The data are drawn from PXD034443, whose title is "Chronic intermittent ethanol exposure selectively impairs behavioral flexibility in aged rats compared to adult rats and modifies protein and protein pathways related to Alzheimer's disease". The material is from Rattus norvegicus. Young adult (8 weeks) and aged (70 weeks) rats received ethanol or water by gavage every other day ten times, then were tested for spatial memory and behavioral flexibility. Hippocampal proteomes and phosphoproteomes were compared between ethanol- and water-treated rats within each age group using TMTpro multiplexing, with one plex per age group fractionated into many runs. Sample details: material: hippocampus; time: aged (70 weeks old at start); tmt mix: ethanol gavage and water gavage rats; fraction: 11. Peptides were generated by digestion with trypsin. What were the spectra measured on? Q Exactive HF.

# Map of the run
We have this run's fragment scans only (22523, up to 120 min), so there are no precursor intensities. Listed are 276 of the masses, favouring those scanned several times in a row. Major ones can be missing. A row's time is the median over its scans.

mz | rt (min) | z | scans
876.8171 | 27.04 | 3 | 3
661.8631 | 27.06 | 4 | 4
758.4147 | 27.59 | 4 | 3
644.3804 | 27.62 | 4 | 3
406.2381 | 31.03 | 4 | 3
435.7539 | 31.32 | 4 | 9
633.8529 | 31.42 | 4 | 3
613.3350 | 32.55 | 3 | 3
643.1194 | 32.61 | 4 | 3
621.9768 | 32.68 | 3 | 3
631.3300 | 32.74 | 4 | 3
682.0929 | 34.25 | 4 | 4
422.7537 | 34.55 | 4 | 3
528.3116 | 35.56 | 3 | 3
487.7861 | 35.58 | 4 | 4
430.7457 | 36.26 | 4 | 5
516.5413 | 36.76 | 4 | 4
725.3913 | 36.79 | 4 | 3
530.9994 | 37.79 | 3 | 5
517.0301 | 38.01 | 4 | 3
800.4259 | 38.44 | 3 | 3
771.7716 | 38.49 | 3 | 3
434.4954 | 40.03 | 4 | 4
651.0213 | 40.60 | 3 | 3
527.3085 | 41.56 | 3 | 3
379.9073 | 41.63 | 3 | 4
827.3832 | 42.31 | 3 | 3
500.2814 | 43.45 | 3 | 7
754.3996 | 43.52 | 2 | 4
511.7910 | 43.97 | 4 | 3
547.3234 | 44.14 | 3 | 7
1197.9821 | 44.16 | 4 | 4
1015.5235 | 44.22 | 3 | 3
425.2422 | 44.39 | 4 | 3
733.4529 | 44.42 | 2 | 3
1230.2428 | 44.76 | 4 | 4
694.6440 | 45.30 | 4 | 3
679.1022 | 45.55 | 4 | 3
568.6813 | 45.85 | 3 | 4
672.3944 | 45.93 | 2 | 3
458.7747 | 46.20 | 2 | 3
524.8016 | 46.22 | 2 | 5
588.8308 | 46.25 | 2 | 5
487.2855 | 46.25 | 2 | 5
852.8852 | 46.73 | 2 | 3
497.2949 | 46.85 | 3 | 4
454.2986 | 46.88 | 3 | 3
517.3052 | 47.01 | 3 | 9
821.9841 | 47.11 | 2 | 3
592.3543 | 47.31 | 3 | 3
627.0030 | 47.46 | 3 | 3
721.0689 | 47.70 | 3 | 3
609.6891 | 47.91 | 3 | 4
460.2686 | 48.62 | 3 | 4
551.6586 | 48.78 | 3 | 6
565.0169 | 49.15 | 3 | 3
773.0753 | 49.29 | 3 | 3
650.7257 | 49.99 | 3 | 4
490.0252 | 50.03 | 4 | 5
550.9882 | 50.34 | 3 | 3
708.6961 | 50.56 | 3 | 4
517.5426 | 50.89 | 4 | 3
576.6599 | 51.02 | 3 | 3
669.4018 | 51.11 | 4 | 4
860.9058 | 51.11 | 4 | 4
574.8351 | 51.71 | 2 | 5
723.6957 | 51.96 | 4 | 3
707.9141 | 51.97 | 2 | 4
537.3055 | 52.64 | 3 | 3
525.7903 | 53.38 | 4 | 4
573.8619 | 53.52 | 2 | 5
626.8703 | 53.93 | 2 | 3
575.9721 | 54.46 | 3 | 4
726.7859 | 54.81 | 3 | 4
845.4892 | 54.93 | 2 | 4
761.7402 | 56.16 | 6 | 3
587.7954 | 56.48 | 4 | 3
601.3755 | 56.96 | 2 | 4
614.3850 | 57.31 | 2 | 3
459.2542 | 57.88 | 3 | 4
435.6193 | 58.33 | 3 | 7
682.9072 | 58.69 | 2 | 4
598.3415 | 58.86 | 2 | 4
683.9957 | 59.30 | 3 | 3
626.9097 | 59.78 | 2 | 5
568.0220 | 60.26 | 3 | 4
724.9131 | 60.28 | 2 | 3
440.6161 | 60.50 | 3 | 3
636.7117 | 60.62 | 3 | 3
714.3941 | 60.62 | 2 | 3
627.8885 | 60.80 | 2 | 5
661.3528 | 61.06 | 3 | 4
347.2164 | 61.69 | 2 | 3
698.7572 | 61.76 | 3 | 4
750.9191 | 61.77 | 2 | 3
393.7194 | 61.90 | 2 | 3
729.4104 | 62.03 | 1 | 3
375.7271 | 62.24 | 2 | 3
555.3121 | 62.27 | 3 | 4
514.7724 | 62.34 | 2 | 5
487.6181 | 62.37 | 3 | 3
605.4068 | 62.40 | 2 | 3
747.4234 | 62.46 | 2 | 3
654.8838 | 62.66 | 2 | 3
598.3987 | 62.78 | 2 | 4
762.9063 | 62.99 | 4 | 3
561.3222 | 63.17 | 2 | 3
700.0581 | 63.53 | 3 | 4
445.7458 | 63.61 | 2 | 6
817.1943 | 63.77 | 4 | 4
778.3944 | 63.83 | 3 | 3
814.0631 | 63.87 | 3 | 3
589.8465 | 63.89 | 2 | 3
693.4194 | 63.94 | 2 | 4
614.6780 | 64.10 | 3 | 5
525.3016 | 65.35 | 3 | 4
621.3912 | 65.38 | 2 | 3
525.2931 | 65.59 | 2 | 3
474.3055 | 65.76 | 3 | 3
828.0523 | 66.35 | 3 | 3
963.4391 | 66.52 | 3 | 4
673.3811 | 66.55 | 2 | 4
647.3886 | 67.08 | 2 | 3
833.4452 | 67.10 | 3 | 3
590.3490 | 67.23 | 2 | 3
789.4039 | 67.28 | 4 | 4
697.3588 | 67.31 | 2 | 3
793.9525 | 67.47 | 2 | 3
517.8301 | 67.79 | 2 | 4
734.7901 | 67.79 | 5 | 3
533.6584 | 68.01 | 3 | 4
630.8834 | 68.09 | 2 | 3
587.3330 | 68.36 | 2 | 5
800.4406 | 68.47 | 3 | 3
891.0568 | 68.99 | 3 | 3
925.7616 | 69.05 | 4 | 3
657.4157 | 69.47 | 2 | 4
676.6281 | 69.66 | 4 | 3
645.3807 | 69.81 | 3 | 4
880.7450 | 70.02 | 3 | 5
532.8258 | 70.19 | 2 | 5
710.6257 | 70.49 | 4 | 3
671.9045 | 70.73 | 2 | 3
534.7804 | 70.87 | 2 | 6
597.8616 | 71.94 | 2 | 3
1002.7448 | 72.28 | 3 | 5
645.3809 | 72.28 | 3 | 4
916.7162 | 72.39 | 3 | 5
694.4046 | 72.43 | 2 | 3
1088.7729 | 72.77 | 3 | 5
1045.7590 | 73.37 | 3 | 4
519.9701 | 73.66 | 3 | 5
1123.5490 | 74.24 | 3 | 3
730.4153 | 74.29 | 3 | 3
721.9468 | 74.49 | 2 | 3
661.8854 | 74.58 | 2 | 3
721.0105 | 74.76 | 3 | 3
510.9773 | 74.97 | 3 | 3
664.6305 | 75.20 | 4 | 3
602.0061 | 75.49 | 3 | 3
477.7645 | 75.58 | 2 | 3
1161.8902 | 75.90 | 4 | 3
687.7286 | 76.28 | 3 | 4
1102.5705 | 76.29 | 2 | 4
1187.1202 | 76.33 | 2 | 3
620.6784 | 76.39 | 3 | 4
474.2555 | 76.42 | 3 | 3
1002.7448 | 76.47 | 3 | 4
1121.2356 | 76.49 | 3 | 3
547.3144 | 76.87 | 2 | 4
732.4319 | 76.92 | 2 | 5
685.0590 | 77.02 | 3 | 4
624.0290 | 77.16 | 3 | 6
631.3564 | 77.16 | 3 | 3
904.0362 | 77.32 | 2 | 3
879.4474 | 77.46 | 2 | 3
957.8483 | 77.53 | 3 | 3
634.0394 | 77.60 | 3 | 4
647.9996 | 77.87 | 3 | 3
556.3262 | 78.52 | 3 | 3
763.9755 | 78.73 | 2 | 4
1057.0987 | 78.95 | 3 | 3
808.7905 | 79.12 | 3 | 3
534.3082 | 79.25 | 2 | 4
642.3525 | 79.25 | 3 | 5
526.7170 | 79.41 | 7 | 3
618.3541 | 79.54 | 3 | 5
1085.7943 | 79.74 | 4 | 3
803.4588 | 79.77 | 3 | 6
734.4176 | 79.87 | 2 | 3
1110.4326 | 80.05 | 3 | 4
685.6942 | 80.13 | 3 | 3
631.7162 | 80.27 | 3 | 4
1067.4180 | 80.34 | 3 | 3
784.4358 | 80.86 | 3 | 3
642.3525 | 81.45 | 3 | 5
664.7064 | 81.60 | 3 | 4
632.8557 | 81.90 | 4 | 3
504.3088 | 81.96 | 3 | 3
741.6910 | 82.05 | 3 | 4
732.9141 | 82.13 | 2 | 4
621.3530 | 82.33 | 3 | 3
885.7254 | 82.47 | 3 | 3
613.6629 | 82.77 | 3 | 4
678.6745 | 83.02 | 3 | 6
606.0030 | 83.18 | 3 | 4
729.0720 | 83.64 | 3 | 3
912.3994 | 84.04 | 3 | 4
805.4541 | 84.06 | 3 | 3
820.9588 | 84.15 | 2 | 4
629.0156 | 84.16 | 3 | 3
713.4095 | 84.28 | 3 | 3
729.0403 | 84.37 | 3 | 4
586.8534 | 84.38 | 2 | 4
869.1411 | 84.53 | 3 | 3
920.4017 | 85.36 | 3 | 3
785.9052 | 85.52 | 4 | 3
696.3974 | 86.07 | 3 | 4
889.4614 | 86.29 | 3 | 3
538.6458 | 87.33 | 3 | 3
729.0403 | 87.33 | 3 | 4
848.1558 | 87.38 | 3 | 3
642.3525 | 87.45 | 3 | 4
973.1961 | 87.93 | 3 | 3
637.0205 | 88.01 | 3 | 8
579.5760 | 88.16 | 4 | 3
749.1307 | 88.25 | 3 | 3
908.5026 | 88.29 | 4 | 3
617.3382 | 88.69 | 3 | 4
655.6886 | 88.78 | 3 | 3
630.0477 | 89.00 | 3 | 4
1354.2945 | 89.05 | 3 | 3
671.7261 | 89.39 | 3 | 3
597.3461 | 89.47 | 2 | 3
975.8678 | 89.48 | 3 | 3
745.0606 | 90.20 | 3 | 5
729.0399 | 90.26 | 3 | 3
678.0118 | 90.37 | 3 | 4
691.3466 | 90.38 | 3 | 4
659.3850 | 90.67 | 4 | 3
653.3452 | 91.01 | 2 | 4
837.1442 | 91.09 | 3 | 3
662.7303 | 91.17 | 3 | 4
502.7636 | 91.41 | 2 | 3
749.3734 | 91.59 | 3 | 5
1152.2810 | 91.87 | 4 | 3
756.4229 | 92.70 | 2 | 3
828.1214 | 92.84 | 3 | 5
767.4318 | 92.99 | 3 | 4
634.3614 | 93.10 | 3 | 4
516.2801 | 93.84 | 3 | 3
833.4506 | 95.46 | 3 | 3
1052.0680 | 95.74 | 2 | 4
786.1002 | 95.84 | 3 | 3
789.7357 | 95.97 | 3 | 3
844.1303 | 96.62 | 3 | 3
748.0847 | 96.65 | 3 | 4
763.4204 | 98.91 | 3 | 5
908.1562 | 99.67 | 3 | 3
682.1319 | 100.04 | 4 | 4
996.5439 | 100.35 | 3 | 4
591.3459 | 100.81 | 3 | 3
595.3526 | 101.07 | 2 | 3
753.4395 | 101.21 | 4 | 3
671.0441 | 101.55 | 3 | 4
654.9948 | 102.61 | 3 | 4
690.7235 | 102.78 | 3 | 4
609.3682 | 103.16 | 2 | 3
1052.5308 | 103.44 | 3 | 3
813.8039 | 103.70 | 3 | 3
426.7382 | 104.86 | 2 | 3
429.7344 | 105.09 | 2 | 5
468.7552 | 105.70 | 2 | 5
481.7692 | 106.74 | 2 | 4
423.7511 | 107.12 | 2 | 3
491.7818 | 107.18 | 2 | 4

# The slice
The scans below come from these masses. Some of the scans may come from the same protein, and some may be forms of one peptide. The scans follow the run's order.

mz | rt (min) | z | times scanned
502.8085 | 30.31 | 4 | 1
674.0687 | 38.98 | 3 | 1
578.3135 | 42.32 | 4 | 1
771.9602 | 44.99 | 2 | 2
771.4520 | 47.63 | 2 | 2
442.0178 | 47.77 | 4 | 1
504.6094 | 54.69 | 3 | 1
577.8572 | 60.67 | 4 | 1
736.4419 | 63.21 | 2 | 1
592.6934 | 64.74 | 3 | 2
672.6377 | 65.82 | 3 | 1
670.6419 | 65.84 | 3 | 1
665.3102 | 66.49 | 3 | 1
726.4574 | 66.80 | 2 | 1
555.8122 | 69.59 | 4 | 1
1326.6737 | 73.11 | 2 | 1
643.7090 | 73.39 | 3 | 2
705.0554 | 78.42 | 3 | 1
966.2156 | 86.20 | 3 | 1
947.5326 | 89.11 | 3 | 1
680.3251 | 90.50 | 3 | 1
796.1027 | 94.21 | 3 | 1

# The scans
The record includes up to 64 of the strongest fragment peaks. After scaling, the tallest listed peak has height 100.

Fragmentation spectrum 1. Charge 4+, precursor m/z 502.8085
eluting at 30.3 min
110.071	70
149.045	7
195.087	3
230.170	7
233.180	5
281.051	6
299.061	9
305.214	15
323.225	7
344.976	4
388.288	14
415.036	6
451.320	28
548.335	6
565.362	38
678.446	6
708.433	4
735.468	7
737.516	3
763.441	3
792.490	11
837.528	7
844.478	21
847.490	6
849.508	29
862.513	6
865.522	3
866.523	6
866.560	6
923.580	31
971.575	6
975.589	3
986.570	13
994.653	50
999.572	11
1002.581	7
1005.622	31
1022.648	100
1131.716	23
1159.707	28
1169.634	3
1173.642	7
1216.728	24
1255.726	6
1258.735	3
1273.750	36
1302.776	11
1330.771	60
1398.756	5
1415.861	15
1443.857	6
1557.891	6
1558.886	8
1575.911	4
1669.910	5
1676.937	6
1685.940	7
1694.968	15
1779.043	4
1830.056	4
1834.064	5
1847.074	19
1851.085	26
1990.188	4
Likeliest peptide: (+304.21)-K(+304.21)EGVHGGGLNK(+304.21)
Conf.: 99%
Other candidates: none close
Source protein: Profilin-2 (Pfn2, Q9EPC6)
Peak assignments:
mz,ion
110.071,imm(H)
195.087,internal HG
305.214,cleaved tag
451.320,y1
548.335,y2-17
565.362,y2
678.446,y3
735.468,y4
737.516,b1
792.490,y5
849.508,y6
866.560,b2
923.580,b3
986.570,y7
994.653,a4
1005.622,b4-17
1022.648,b4
1131.716,a5
1159.707,b5
1216.728,b6
1273.750,b7
1302.776,a8
1330.771,b8
1415.861,a9
1443.857,b9
1557.891,b10
1558.886,b10 isotope

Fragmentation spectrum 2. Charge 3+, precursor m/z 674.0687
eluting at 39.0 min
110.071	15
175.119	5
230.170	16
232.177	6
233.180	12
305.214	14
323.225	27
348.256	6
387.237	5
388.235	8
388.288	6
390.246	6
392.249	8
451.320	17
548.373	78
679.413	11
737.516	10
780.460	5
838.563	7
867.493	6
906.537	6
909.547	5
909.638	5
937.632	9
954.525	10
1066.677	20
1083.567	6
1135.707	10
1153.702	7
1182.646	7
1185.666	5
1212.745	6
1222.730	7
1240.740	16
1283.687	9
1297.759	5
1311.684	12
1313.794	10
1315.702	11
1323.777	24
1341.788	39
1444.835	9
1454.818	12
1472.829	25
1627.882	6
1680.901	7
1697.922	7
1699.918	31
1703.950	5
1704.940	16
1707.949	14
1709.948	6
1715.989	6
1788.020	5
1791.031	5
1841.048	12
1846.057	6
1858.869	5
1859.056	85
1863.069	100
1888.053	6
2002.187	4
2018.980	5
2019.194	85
Likeliest peptide: (+304.21)-K(+304.21)TVESSTMPK(+304.21)
Conf.: 99%
Other candidates: none close
Source protein: Peroxisomal membrane protein PEX13 (Pex13, D4A2Y9)
Peak assignments:
mz,ion
305.214,cleaved tag
451.320,y1
548.373,y2
679.413,y3
737.516,b1
780.460,y4
838.563,b2
867.493,y5
909.638,a3
937.632,b3
954.525,y6
1066.677,b4
1083.567,y7
1135.707,b5-18
1153.702,b5
1182.646,y8
1212.745,a6
1222.730,b6-18
1240.740,b6
1283.687,y9
1313.794,a7
1323.777,b7-18
1341.788,b7
1444.835,a8
1454.818,b8-18
1472.829,b8

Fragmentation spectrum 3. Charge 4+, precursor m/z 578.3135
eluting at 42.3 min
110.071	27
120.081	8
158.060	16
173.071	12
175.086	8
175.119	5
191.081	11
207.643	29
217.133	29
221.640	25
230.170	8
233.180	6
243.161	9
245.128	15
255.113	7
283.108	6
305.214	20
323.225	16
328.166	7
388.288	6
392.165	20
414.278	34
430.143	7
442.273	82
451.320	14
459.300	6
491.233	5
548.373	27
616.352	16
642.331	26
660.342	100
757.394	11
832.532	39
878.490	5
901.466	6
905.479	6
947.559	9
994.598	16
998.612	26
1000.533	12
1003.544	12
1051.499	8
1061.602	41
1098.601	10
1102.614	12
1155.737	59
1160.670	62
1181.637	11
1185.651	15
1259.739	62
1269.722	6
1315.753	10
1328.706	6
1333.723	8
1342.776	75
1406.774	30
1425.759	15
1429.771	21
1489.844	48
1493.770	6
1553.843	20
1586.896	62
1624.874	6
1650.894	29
Likeliest peptide: no confident match

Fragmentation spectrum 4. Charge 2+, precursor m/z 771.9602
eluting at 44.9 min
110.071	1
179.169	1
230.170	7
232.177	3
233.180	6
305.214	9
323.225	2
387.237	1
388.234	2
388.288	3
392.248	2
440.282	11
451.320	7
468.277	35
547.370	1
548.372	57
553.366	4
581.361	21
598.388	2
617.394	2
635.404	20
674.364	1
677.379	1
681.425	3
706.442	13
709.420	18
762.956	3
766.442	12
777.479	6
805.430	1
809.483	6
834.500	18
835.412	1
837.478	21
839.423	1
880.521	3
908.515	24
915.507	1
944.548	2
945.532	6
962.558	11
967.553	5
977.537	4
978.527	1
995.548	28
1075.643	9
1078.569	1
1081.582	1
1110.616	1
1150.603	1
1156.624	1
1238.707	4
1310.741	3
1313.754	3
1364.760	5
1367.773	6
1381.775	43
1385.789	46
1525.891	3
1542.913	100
Likeliest peptide: (+304.21)-YIQGAASPK(+304.21)
Conf.: 99%
Other candidates: none close
Source protein: Voltage-dependent calcium channel subunit alpha-2/delta-1 (Cacna2d1, P54290)
Peak assignments:
mz,ion
305.214,cleaved tag
440.282,a1
451.320,y1
468.277,b1
548.372,y2
553.366,a2
581.361,b2
617.394,y3-18
635.404,y3
681.425,a3
706.442,y4
709.420,b3
762.956,precursor-18^2
766.442,b4
777.479,y5
809.483,a5
834.500,y6
837.478,b5
880.521,a6
908.515,b6
944.548,y7-18
945.532,y7-17
962.558,y7
967.553,a7
977.537,b7-18
978.527,b7-17
995.548,b7
1075.643,y8
1542.913,precursor

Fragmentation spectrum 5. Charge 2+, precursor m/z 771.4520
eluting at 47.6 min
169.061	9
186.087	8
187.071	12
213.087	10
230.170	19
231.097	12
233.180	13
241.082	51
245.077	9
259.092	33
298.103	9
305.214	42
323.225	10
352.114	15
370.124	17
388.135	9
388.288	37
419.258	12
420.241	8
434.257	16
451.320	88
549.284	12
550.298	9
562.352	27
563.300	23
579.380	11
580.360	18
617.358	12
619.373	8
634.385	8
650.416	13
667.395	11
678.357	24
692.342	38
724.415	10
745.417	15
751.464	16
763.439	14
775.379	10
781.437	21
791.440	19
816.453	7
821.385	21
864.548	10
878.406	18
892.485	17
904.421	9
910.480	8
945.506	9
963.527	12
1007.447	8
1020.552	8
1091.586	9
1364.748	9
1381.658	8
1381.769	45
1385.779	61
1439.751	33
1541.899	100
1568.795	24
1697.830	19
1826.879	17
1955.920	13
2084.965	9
Likeliest peptide: (+304.21)-NMQLTAGAK(+304.21)
Conf.: 99%
Other candidates: none close
Source protein: Pre-mRNA-splicing factor SPF27 (Bcas2, F7F5E6)
Peak assignments:
mz,ion
305.214,cleaved tag
419.258,b1
451.320,y1
550.298,b2
562.352,y3-17
579.380,y3
650.416,y4
678.357,b3
751.464,y5
791.440,b4
864.548,y6
892.485,b5
963.527,b6
1020.552,b7
1091.586,b8
1541.899,precursor

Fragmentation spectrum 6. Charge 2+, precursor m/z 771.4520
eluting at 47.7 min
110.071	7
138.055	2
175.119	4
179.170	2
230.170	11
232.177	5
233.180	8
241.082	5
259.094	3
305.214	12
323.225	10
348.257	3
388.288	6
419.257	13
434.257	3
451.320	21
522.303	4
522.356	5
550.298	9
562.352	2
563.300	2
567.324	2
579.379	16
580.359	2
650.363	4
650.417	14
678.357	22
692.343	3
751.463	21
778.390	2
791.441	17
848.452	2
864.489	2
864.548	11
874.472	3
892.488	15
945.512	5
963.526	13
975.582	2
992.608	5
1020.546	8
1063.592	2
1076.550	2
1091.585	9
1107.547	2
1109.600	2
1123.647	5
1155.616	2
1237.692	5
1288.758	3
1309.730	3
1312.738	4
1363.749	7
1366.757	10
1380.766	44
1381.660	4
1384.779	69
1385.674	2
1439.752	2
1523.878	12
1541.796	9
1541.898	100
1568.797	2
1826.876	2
Same precursor as scan 5 and at about the same time. The peaks in common include scan 5's b6, b7, b8, y1, y3, y4, y5 and y6.
Likeliest peptide: (+304.21)-NMQLTAGAK(+304.21)
Conf.: 99%
Other candidates: none close
Source protein: Pre-mRNA-splicing factor SPF27 (Bcas2, F7F5E6)
Peak assignments:
mz,ion
305.214,cleaved tag
419.257,b1
451.320,y1
522.303,a2
522.356,y2
550.298,b2
562.352,y3-17
579.379,y3
650.363,a3
650.417,y4
678.357,b3
751.463,y5
791.441,b4
864.489,a5
864.548,y6
874.472,b5-18
892.488,b5
945.512,b6-18
963.526,b6
975.582,y7-17
992.608,y7
1020.546,b7
1063.592,a8
1091.585,b8
1123.647,y8
1541.898,precursor

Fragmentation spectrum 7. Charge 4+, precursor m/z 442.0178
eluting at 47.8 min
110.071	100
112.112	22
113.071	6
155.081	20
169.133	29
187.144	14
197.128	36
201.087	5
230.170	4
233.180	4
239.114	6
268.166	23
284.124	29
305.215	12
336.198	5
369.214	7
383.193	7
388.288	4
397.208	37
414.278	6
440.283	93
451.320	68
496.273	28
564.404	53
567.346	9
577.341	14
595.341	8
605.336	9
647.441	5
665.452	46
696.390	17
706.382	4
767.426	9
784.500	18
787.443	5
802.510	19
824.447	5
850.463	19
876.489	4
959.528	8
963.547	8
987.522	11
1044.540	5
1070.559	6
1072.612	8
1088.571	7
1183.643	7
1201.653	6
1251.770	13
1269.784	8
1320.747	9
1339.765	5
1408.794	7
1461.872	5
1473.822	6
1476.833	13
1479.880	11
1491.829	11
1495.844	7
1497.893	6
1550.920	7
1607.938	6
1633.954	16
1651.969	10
Likeliest peptide: none found

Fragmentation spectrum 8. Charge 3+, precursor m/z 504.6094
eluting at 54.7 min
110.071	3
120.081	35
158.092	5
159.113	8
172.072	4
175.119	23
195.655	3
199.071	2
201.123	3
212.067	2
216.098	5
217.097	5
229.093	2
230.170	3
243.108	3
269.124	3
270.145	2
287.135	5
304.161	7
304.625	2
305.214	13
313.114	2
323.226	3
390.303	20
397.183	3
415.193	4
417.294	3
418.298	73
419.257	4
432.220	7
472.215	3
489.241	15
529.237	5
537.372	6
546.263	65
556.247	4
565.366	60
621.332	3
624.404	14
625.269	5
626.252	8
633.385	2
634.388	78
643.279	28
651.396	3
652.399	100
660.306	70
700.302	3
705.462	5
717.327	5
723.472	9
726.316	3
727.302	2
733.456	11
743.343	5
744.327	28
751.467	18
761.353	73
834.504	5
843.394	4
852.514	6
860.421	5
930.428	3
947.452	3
Likeliest peptide: (+304.21)-IFSVTNGGQER
Conf.: 99%
Other candidates: none close
Source protein: Amine oxidase [flavin-containing] A (Maoa, P21396)
Peak assignments:
mz,ion
120.081,imm(F)
158.092,y1-17
172.072,internal NG
175.119,y1
201.123,internal VT
216.098,internal TN
229.093,internal NGG
243.108,internal GGQ
287.135,y2-17
304.161,y2
305.214,cleaved tag
390.303,a1
415.193,y3-17
418.298,b1
432.220,y3
472.215,y4-17
489.241,y4
529.237,y5-17
537.372,a2
546.263,y5
565.366,b2
624.404,a3
634.388,b3-18
643.279,y6-17
652.399,b3
660.306,y6
723.472,a4
733.456,b4-18
743.343,y7-18
744.327,y7-17
751.467,b4
761.353,y7
834.504,b5-18
843.394,y8-17
852.514,b5
860.421,y8
930.428,y9-17
947.452,y9

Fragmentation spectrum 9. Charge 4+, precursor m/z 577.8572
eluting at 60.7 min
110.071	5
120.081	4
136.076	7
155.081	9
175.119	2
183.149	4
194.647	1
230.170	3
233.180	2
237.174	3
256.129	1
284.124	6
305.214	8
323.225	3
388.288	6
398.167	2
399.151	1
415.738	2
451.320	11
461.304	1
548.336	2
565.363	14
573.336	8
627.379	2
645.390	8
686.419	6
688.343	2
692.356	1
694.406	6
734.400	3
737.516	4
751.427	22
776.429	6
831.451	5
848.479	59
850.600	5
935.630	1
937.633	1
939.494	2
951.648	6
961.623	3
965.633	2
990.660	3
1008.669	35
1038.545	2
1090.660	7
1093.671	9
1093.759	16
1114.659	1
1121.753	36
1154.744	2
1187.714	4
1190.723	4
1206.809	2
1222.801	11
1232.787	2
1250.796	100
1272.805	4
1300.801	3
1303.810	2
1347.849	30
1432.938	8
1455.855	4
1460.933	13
Likeliest peptide: (+304.21)-K(+304.21)ITGIEPLPGENK(+304.21)
Conf.: 99%
Other candidates: none close
Source protein: WD repeat-containing protein 44 (Wdr44, Q9R037)
Peak assignments:
mz,ion
155.081,internal PG
284.124,internal PGE
305.214,cleaved tag
398.167,internal PGEN
415.738,y5-18^2
451.320,y1
548.336,y2-17
565.363,y2
694.406,y3
734.400,y4-17
737.516,b1
751.427,y4
831.451,y5-17
848.479,y5
850.600,b2
951.648,b3
990.660,b4-18
1008.669,b4
1093.759,a5
1121.753,b5
1222.801,a6
1232.787,b6-18
1250.796,b6
1347.849,b7
1432.938,a8
1460.933,b8

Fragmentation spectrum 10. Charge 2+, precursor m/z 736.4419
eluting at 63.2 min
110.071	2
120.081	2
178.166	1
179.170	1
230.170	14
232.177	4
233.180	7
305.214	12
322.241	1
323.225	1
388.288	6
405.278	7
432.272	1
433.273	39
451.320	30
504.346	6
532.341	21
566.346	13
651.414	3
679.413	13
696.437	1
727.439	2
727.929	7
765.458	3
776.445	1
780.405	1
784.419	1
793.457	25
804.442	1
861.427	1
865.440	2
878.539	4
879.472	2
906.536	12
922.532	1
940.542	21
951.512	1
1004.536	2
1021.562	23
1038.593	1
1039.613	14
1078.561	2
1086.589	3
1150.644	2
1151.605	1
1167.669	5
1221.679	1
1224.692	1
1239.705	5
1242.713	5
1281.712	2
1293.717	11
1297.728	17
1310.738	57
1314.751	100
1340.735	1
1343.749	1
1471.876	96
Likeliest peptide: (+304.21)-QVFNLDK(+304.21)
Conf.: 99%
Other candidates: none close
Source protein: Diacylglycerol kinase gamma (Dgkg, P49620)
Peak assignments:
mz,ion
120.081,imm(F)
305.214,cleaved tag
405.278,a1
433.273,b1
451.320,y1
504.346,a2
532.341,b2
566.346,y2
651.414,a3
679.413,b3
727.439,precursor-18^2
727.929,precursor-17^2
765.458,a4
776.445,y4-17
793.457,b4
878.539,a5
906.536,b5
922.532,y5-18
940.542,y5
1004.536,b6-17
1021.562,b6
1039.613,y6
1471.876,precursor

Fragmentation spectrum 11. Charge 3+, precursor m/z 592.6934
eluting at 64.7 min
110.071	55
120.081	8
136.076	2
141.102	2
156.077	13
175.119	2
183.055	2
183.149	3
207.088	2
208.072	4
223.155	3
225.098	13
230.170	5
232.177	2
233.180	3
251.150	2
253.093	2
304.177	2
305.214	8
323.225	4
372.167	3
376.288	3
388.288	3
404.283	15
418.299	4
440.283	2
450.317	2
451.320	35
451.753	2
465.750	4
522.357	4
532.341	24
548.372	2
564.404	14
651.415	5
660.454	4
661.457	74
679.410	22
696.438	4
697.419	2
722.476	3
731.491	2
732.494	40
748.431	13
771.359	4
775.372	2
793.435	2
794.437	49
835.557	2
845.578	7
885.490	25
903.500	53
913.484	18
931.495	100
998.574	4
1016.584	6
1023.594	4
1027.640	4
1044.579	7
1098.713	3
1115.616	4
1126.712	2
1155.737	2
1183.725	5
Likeliest peptide: (+304.21)-VQFN(+0.98)HIAPLK(+304.21)
Conf.: 99%
Other candidates: none close
Source protein: Contactin associated protein 2 (Cntnap2, A0A8I6GH02)
Peak assignments:
mz,ion
110.071,imm(H)
120.081,imm(F)
223.155,internal HI-28
225.098,internal N(+0.98)H-28
251.150,internal HI
253.093,internal N(+0.98)H
305.214,cleaved tag
376.288,a1
404.283,b1
451.320,y1
532.341,b2
564.404,y2
651.415,a3
661.457,y3
679.410,b3
732.494,y4
794.437,b4
845.578,y5
903.500,a5
913.484,b5-18
931.495,b5
1016.584,a6
1044.579,b6
1115.616,b7

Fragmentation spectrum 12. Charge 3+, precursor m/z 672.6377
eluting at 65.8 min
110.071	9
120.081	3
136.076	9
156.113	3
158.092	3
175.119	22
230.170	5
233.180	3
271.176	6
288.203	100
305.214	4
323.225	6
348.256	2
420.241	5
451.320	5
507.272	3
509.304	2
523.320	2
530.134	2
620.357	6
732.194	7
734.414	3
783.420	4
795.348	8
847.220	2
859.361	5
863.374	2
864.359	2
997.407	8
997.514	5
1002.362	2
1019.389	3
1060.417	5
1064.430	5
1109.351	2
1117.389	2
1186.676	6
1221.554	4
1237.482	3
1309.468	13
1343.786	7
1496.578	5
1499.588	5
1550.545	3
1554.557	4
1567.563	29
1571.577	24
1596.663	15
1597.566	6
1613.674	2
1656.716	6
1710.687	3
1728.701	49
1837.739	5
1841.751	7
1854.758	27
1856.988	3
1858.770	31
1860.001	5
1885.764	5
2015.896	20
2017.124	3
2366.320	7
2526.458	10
Likeliest peptide: (+304.21)-DSLYVDSDC(+57.02)TMDIR with a sodium ion in place of a proton (+21.982 Da); the site is not settled
Conf.: 90%
Other candidates: none close
Source protein: Profilin-2 (Pfn2, Q9EPC6)
Peak assignments:
mz,ion
136.076,imm(Y)
158.092,y1-17
175.119,y1
271.176,y2-17
288.203,y2
305.214,cleaved tag
420.241,b1
507.272,b2
620.357,b3
783.420,b4
795.348,y6
997.407,y8
1117.389,y9-17
1221.554,b8
1596.663,y13
1613.674,b11
1710.687,b12-18
1728.701,b12
2015.896,precursor

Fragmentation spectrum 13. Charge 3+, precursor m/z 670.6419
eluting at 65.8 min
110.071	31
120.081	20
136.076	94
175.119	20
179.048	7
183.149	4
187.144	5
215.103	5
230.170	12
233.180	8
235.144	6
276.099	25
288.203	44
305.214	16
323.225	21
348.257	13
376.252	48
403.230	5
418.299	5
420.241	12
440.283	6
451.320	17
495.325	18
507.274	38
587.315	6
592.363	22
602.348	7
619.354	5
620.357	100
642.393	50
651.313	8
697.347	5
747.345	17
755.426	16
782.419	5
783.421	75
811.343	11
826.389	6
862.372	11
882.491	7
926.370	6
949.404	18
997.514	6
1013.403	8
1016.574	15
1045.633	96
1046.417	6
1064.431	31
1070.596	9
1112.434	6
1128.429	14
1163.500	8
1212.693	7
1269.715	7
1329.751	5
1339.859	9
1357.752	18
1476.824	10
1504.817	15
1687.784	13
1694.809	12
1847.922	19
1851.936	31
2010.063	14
Against scan 12, the neutral mass is about 5.99 Da lighter. Shared peaks include scan 12's b1, b2, b3, b4, y1 and y2.
Likeliest peptide: (+304.21)-DSLYVDSDC(+57.02)TM(+15.99)DIR
Conf.: 99%
Other candidates: none close
Source protein: Profilin-2 (Pfn2, Q9EPC6)
Peak assignments:
mz,ion
136.076,imm(Y)
175.119,y1
288.203,y2
305.214,cleaved tag
403.230,y3
420.241,b1
507.274,b2
587.315,y5-64
592.363,a3
602.348,b3-18
620.357,b3
651.313,y5
747.345,y6-64
755.426,a4
783.421,b4
811.343,y6
862.372,y7-64
882.491,b5
926.370,y7
949.404,y8-64
997.514,b6
1013.403,y8
1064.431,y9-64
1128.429,y9
1163.500,y10-64

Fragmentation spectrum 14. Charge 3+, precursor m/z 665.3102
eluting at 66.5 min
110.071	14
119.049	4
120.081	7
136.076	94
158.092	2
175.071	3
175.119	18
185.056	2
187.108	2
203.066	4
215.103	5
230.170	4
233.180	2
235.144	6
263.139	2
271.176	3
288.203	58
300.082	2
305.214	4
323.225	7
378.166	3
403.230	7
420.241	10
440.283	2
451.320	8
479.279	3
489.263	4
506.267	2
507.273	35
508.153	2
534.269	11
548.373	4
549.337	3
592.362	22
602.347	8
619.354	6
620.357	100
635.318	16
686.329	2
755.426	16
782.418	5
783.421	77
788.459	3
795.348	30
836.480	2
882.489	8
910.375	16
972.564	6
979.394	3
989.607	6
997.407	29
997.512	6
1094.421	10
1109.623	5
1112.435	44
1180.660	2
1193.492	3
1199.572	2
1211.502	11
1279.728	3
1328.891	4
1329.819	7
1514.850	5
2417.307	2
Relative to scan 13, this peptide measures about 16.00 Da lighter. The peaks in common include that scan's b2, b3, b4, b5, b6, y1, y2 and y3. Moved by the same mass: scan 13's y5 to 635.318, y6 to 795.348, y7 to 910.375, y8 to 997.407, y9 to 1112.435.
Likeliest peptide: (+304.21)-DSLYVDSDC(+57.02)TMDIR
Conf.: 99%
Other candidates: none close
Source protein: Profilin-2 (Pfn2, Q9EPC6)
Peak assignments:
mz,ion
136.076,imm(Y)
158.092,y1-17
175.071,internal DS-28
175.119,y1
185.056,internal DS-18
187.108,internal VD-28
203.066,internal DS
215.103,internal VD
235.144,internal YV-28
263.139,internal YV
271.176,y2-17
288.203,y2
305.214,cleaved tag
378.166,internal YVD
403.230,y3
420.241,b1
479.279,a2
489.263,b2-18
507.273,b2
508.153,internal DC(+57.02)TM
534.269,y4
592.362,a3
602.347,b3-18
620.357,b3
635.318,y5
755.426,a4
783.421,b4
795.348,y6
882.489,b5
910.375,y7
979.394,y8-18
997.407,y8
997.512,b6
1094.421,y9-18
1112.435,y9
1193.492,y10-18
1199.572,b8
1211.502,y10

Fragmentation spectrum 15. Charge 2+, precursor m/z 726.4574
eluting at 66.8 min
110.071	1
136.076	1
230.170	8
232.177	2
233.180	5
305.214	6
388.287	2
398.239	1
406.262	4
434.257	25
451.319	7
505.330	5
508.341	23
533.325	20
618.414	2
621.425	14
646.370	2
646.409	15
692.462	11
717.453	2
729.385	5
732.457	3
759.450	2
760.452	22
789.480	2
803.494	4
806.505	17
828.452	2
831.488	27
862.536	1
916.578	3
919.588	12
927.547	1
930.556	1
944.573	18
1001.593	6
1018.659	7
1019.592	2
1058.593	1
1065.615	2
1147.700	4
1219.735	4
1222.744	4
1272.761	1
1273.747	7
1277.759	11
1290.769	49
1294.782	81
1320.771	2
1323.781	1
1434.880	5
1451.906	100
Likeliest peptide: (+304.21)-EVLNALGK(+304.21)
Conf.: 99%
Other candidates: none close
Source protein: Amine oxidase [flavin-containing] A (Maoa, P21396)
Peak assignments:
mz,ion
305.214,cleaved tag
398.239,internal VLNA
406.262,a1
434.257,b1
451.319,y1
505.330,a2
508.341,y2
533.325,b2
618.414,a3
621.425,y3
646.409,b3
692.462,y4
717.453,precursor-18^2
732.457,a4
760.452,b4
789.480,y5-17
803.494,a5
806.505,y5
831.488,b5
916.578,a6
919.588,y6
927.547,b6-17
944.573,b6
1001.593,b7
1018.659,y7
1451.906,precursor

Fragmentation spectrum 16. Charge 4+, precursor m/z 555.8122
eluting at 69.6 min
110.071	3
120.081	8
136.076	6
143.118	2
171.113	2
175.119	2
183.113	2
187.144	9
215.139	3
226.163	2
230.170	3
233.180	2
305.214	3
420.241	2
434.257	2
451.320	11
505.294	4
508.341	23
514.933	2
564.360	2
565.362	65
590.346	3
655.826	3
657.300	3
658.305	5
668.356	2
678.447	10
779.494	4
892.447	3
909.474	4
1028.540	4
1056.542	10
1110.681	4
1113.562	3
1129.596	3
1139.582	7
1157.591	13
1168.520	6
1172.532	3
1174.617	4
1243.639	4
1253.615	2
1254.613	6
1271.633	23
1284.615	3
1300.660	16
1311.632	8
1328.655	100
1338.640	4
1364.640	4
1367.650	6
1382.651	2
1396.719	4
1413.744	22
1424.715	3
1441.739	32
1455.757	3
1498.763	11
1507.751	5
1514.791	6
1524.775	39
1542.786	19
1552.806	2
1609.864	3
Likeliest peptide: (+304.21)-DREGFFTNGLTLGGK(+304.21)
Conf.: 99%
Other candidates: none close
Source protein: Profilin-2 (Pfn2, Q9EPC6)
Peak assignments:
mz,ion
120.081,imm(F)
143.118,internal GL-28
171.113,internal GL
187.144,internal LT-28
215.139,internal LT
226.163,y1^2
305.214,cleaved tag
420.241,b1
451.320,y1
508.341,y2
565.362,y3
655.826,b9-18^2
678.447,y4
779.494,y5
892.447,b5-17
909.474,b5
1056.542,b6
1129.596,a7
1139.582,b7-18
1157.591,b7
1243.639,a8
1253.615,b8-18
1254.613,b8-17
1271.633,b8
1300.660,a9
1311.632,b9-17
1328.655,b9
1413.744,a10
1424.715,b10-17
1441.739,b10
1514.791,a11
1524.775,b11-18
1542.786,b11

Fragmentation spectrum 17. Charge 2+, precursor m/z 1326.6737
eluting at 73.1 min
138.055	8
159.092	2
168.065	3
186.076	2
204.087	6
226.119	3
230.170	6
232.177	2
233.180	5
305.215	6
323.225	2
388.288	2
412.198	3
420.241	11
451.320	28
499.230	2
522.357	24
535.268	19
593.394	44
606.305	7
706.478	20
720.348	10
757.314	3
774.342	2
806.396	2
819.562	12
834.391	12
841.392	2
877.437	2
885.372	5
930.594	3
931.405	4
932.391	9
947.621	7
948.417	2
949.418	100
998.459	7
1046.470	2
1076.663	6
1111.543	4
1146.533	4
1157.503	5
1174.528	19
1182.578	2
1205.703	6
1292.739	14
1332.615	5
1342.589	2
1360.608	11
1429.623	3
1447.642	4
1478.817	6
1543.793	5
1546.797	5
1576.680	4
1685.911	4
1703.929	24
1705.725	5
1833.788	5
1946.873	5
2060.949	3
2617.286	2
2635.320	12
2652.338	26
Likeliest peptide: (+304.21)-DDANNDPQWSEEQLIAAK(+304.21)
Conf.: 99%
Other candidates: none close
Source protein: Bifunctional phosphoribosylaminoimidazole carboxylase/phosphoribosylaminoimidazole succinocarboxamide synthetase (Paics, P51583)
Peak assignments:
mz,ion
159.092,imm(W)
226.119,internal PQ
305.215,cleaved tag
412.198,internal PQW
420.241,b1
451.320,y1
499.230,internal PQWS
522.357,y2
535.268,b2
593.394,y3
606.305,b3
706.478,y4
720.348,b4
757.314,internal PQWSEE
806.396,a5
819.562,y5
834.391,b5
930.594,y6-17
931.405,b6-18
932.391,b6-17
947.621,y6
949.418,b6
1046.470,b7
1076.663,y7
1146.533,a8
1157.503,b8-17
1174.528,b8
1205.703,y8
1292.739,y9
1332.615,a9
1342.589,b9-18
1360.608,b9
1429.623,b10-18
1447.642,b10
1478.817,y10
1576.680,b11
1685.911,y12-18
1703.929,y12
1705.725,b12
1833.788,b13
1946.873,b14
2652.338,precursor

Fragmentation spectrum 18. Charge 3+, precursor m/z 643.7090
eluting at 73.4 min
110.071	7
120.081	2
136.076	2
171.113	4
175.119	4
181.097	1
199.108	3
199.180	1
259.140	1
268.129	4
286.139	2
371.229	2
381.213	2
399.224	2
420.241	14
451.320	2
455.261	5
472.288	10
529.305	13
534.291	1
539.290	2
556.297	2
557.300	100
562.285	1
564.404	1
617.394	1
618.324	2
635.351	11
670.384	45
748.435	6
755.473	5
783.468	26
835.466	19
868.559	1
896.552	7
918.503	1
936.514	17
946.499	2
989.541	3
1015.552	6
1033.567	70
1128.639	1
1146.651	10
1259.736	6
Likeliest peptide: (+304.21)-DHILLPTSIYPVTR
Conf.: 99%
Other candidates: none close
Source protein: Diacylglycerol kinase gamma (Dgkg, P49620)
Peak assignments:
mz,ion
110.071,imm(H)
136.076,imm(Y)
171.113,internal PT-28
175.119,y1
181.097,internal PT-18
199.108,internal PT
259.140,y2-17
268.129,internal PTS-18
286.139,internal PTS
399.224,internal LPTS
420.241,b1
455.261,y4-17
472.288,y4
529.305,a2
539.290,b2-18
557.300,b2
562.285,internal PTSIY
618.324,y5-17
635.351,y5
670.384,b3
748.435,y6
755.473,a4
783.468,b4
835.466,y7
868.559,a5
896.552,b5
918.503,y8-18
936.514,y8
1015.552,y9-18
1033.567,y9
1128.639,y10-18
1146.651,y10
1259.736,y11

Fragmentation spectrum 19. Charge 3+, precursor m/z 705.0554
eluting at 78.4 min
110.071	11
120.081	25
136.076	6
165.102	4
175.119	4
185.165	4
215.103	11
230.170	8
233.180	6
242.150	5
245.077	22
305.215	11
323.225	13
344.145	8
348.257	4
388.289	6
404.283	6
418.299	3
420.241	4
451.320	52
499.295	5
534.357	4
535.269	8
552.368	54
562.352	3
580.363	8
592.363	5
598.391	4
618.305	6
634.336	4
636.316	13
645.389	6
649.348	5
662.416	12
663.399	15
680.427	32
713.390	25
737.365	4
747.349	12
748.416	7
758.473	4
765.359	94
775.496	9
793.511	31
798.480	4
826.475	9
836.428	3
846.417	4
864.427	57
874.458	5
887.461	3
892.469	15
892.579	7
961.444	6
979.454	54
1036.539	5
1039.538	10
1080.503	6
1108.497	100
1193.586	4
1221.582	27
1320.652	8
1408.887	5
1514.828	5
Likeliest peptide: (+304.21)-DDTEVDELVLQTK(+304.21)
Conf.: 99%
Other candidates: none close
Source protein: Tyrosine-protein kinase BAZ1B (Baz1b, A6J0E2)
Peak assignments:
mz,ion
215.103,internal VD
242.150,internal LQ
245.077,internal DE
305.215,cleaved tag
344.145,internal EVD
420.241,b1
451.320,y1
534.357,y2-18
535.269,b2
552.368,y2
618.305,b3-18
636.316,b3
662.416,y3-18
663.399,y3-17
680.427,y3
737.365,a4
747.349,b4-18
765.359,b4
775.496,y4-18
793.511,y4
836.428,a5
846.417,b5-18
864.427,b5
892.579,y5
961.444,b6-18
979.454,b6
1080.503,a7
1108.497,b7
1193.586,a8
1221.582,b8
1320.652,b9

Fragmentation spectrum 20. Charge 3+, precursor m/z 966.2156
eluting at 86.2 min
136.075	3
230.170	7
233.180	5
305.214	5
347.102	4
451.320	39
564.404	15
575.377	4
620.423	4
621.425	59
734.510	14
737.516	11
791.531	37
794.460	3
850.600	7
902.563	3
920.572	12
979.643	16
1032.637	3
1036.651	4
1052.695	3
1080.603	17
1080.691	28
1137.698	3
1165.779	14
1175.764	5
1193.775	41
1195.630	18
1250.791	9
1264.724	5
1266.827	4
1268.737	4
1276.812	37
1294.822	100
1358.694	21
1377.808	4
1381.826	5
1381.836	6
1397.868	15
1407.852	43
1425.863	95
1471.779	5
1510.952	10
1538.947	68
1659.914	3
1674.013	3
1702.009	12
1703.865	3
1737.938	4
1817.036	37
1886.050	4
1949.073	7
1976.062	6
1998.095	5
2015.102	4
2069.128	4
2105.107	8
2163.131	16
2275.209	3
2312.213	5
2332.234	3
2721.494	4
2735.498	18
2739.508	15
Likeliest peptide: (+304.21)-K(+304.21)IETITMIYDC(+57.02)EGLGLK(+304.21)
Conf.: 99%
Other candidates: none close
Source protein: SEC14-like protein 2 (Sec14l2, Q99MS0)
Peak assignments:
mz,ion
136.075,imm(Y)
305.214,cleaved tag
347.102,internal C(+57.02)EG
451.320,y1
564.404,y2
621.425,y3
734.510,y4
737.516,b1
791.531,y5
850.600,b2
902.563,y6-18
920.572,y6
979.643,b3
1052.695,a4
1080.603,y7
1080.691,b4
1165.779,a5
1175.764,b5-18
1193.775,b5
1195.630,y8
1266.827,a6
1276.812,b6-18
1294.822,b6
1358.694,y9
1397.868,a7
1407.852,b7-18
1425.863,b7
1471.779,y10
1510.952,a8
1538.947,b8
1674.013,a9
1702.009,b9
1703.865,y12
1817.036,b10
2163.131,b13

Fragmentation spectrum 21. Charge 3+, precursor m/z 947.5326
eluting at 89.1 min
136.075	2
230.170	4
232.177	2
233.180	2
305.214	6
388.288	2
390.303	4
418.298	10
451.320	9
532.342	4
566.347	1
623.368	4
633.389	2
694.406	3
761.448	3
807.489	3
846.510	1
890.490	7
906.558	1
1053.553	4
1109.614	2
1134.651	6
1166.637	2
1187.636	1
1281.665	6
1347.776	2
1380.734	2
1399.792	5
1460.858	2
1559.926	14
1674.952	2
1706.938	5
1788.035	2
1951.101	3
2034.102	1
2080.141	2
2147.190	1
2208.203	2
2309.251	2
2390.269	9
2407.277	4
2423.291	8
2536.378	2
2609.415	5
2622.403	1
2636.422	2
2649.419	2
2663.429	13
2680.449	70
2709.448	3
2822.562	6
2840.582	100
Likeliest peptide: (+304.21)-INTQEYLDVLGRPMVLAGDK(+304.21)
Conf.: 99%
Other candidates: none close
Source protein: Voltage-dependent calcium channel subunit alpha-2/delta-1 (Cacna2d1, P54290)
Peak assignments:
mz,ion
136.075,imm(Y)
305.214,cleaved tag
390.303,a1
418.298,b1
451.320,y1
532.342,b2
566.347,y2
623.368,y3
633.389,b3
694.406,y4
761.448,b4
807.489,y5
890.490,b5
906.558,y6
1053.553,b6
1109.614,b17^2
1134.651,y8
1166.637,b7
1281.665,b8
1347.776,y10
1380.734,b9
1460.858,y11
1559.926,y12
1674.952,y13
1706.938,b12
1788.035,y14
1951.101,y15
2034.102,b15
2080.141,y16
2147.190,b16
2208.203,y17
2309.251,y18
2390.269,b19
2423.291,y19
2840.582,precursor

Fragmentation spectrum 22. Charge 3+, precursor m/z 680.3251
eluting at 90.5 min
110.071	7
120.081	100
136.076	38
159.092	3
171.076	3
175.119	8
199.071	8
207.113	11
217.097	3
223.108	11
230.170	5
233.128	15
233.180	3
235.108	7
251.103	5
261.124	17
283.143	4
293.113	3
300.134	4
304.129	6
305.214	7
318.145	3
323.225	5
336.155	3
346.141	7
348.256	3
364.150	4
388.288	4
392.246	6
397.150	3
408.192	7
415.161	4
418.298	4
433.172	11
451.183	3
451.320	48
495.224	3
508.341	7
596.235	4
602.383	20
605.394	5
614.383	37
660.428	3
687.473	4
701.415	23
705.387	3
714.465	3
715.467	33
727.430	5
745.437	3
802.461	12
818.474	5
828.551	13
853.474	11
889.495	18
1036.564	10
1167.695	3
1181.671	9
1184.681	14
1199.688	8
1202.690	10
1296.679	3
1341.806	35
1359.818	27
Likeliest peptide: (+42.01)-SSFSYEPYFSTSYK(+304.21)
Conf.: 99%
Other candidates: none close
Source protein: Neurofilament light polypeptide (Nefl, P19527)
Peak assignments:
mz,ion
120.081,imm(F)
136.076,imm(Y)
199.071,b2-18
207.113,internal SF-28
217.097,internal SF-18
223.108,internal SY-28
233.128,internal PY-28
235.108,internal SF
251.103,internal SY
261.124,internal PY
293.113,internal YE
305.214,cleaved tag
336.155,a3
346.141,b3-18
364.150,b3
408.192,internal PYF
433.172,b4-18
451.183,b4
451.320,y1
495.224,internal PYFS
596.235,b5-18
614.383,y2
701.415,y3
802.461,y4
889.495,y5
1036.564,y6
1296.679,y8

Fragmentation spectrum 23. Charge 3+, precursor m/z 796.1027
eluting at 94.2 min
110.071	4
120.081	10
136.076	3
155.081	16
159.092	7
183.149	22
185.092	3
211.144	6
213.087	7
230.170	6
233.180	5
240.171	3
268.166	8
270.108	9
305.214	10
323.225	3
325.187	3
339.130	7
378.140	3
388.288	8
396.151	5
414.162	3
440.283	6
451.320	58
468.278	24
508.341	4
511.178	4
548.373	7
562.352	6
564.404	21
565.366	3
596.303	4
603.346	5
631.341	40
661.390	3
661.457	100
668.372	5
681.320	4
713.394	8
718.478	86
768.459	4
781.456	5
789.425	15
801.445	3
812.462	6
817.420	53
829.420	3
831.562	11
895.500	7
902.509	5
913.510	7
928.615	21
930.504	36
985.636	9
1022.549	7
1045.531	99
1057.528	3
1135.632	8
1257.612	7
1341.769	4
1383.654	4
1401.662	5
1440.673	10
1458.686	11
Likeliest peptide: (+304.21)-YYWIDPDGSGPLGPLK(+304.21)
Conf.: 99%
Other candidates: none close
Source protein: Contactin associated protein 2 (Cntnap2, A0A8I6GH02)
Peak assignments:
mz,ion
136.076,imm(Y)
155.081,internal GP
159.092,imm(W)
183.149,internal PL-28
185.092,internal DP-28
211.144,internal PL
213.087,internal DP
268.166,internal GPL
270.108,internal PDG
305.214,cleaved tag
325.187,internal GPLG
414.162,internal PDGSG
440.283,a1
451.320,y1
468.278,b1
564.404,y2
603.346,a2
631.341,b2
661.457,y3
718.478,y4
789.425,a3
817.420,b3
831.562,y5
902.509,a4
928.615,y6
930.504,b4
985.636,y7
1045.531,b5
1257.612,b7
1341.769,y11
1383.654,b9-18
1401.662,b9
1440.673,b10-18
1458.686,b10

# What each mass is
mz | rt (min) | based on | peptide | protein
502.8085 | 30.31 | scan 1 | (+304.21)-K(+304.21)EGVHGGGLNK(+304.21) | Pfn2
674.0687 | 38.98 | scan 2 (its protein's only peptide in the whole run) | (+304.21)-K(+304.21)TVESSTMPK(+304.21) | Pex13 (rests on one peptide)
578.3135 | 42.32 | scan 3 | unknown | -
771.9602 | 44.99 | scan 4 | (+304.21)-YIQGAASPK(+304.21) | Cacna2d1
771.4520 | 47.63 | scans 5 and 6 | (+304.21)-NMQLTAGAK(+304.21) | Bcas2
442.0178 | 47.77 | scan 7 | unknown | -
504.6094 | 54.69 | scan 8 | (+304.21)-IFSVTNGGQER | Maoa
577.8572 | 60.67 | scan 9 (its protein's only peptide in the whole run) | (+304.21)-K(+304.21)ITGIEPLPGENK(+304.21) | Wdr44 (rests on one peptide)
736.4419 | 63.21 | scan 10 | (+304.21)-QVFNLDK(+304.21) | Dgkg
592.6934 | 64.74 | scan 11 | (+304.21)-VQFN(+0.98)HIAPLK(+304.21) | Cntnap2
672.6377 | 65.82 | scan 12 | (+304.21)-DSLYVDSDC(+57.02)TMDIR, carrying a sodium ion in place of a proton (+21.982 Da) at an undetermined site | Pfn2
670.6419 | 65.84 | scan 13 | (+304.21)-DSLYVDSDC(+57.02)TM(+15.99)DIR | Pfn2
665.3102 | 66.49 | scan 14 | (+304.21)-DSLYVDSDC(+57.02)TMDIR | Pfn2
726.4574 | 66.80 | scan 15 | (+304.21)-EVLNALGK(+304.21) | Maoa
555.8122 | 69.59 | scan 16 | (+304.21)-DREGFFTNGLTLGGK(+304.21) | Pfn2
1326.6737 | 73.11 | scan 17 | (+304.21)-DDANNDPQWSEEQLIAAK(+304.21) | Paics
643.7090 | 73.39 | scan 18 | (+304.21)-DHILLPTSIYPVTR | Dgkg
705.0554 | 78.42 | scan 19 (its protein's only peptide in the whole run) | (+304.21)-DDTEVDELVLQTK(+304.21) | Baz1b (rests on one peptide)
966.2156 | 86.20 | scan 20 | (+304.21)-K(+304.21)IETITMIYDC(+57.02)EGLGLK(+304.21) | Sec14l2
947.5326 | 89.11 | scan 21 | (+304.21)-INTQEYLDVLGRPMVLAGDK(+304.21) | Cacna2d1
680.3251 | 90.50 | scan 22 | (+42.01)-SSFSYEPYFSTSYK(+304.21) | Nefl
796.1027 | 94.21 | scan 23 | (+304.21)-YYWIDPDGSGPLGPLK(+304.21) | Cntnap2

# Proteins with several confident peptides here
- Scans 1, 12, 13, 14 and 16: 3 peptides of Profilin-2 (Pfn2, Q9EPC6). These scans cover residues 55-69, 76-89 and 116-126 of its 140 residues.
- Scans 4 and 21: 2 peptides of Voltage-dependent calcium channel subunit alpha-2/delta-1 (Cacna2d1, P54290). These scans cover residues 243-251 and 420-439 of its 1091 residues.
- Scans 8 and 15: 2 peptides of Amine oxidase [flavin-containing] A (Maoa, P21396). These scans cover residues 207-217 and 458-465 of its 526 residues.
- Scans 10 and 18: 2 peptides of Diacylglycerol kinase gamma (Dgkg, P49620). These scans cover residues 387-400 and 460-466 of its 788 residues.
- Scans 11 and 23: 2 peptides of Contactin associated protein 2 (Cntnap2, A0A8I6GH02). These scans cover residues 611-626 and 1183-1192 of its 1332 residues.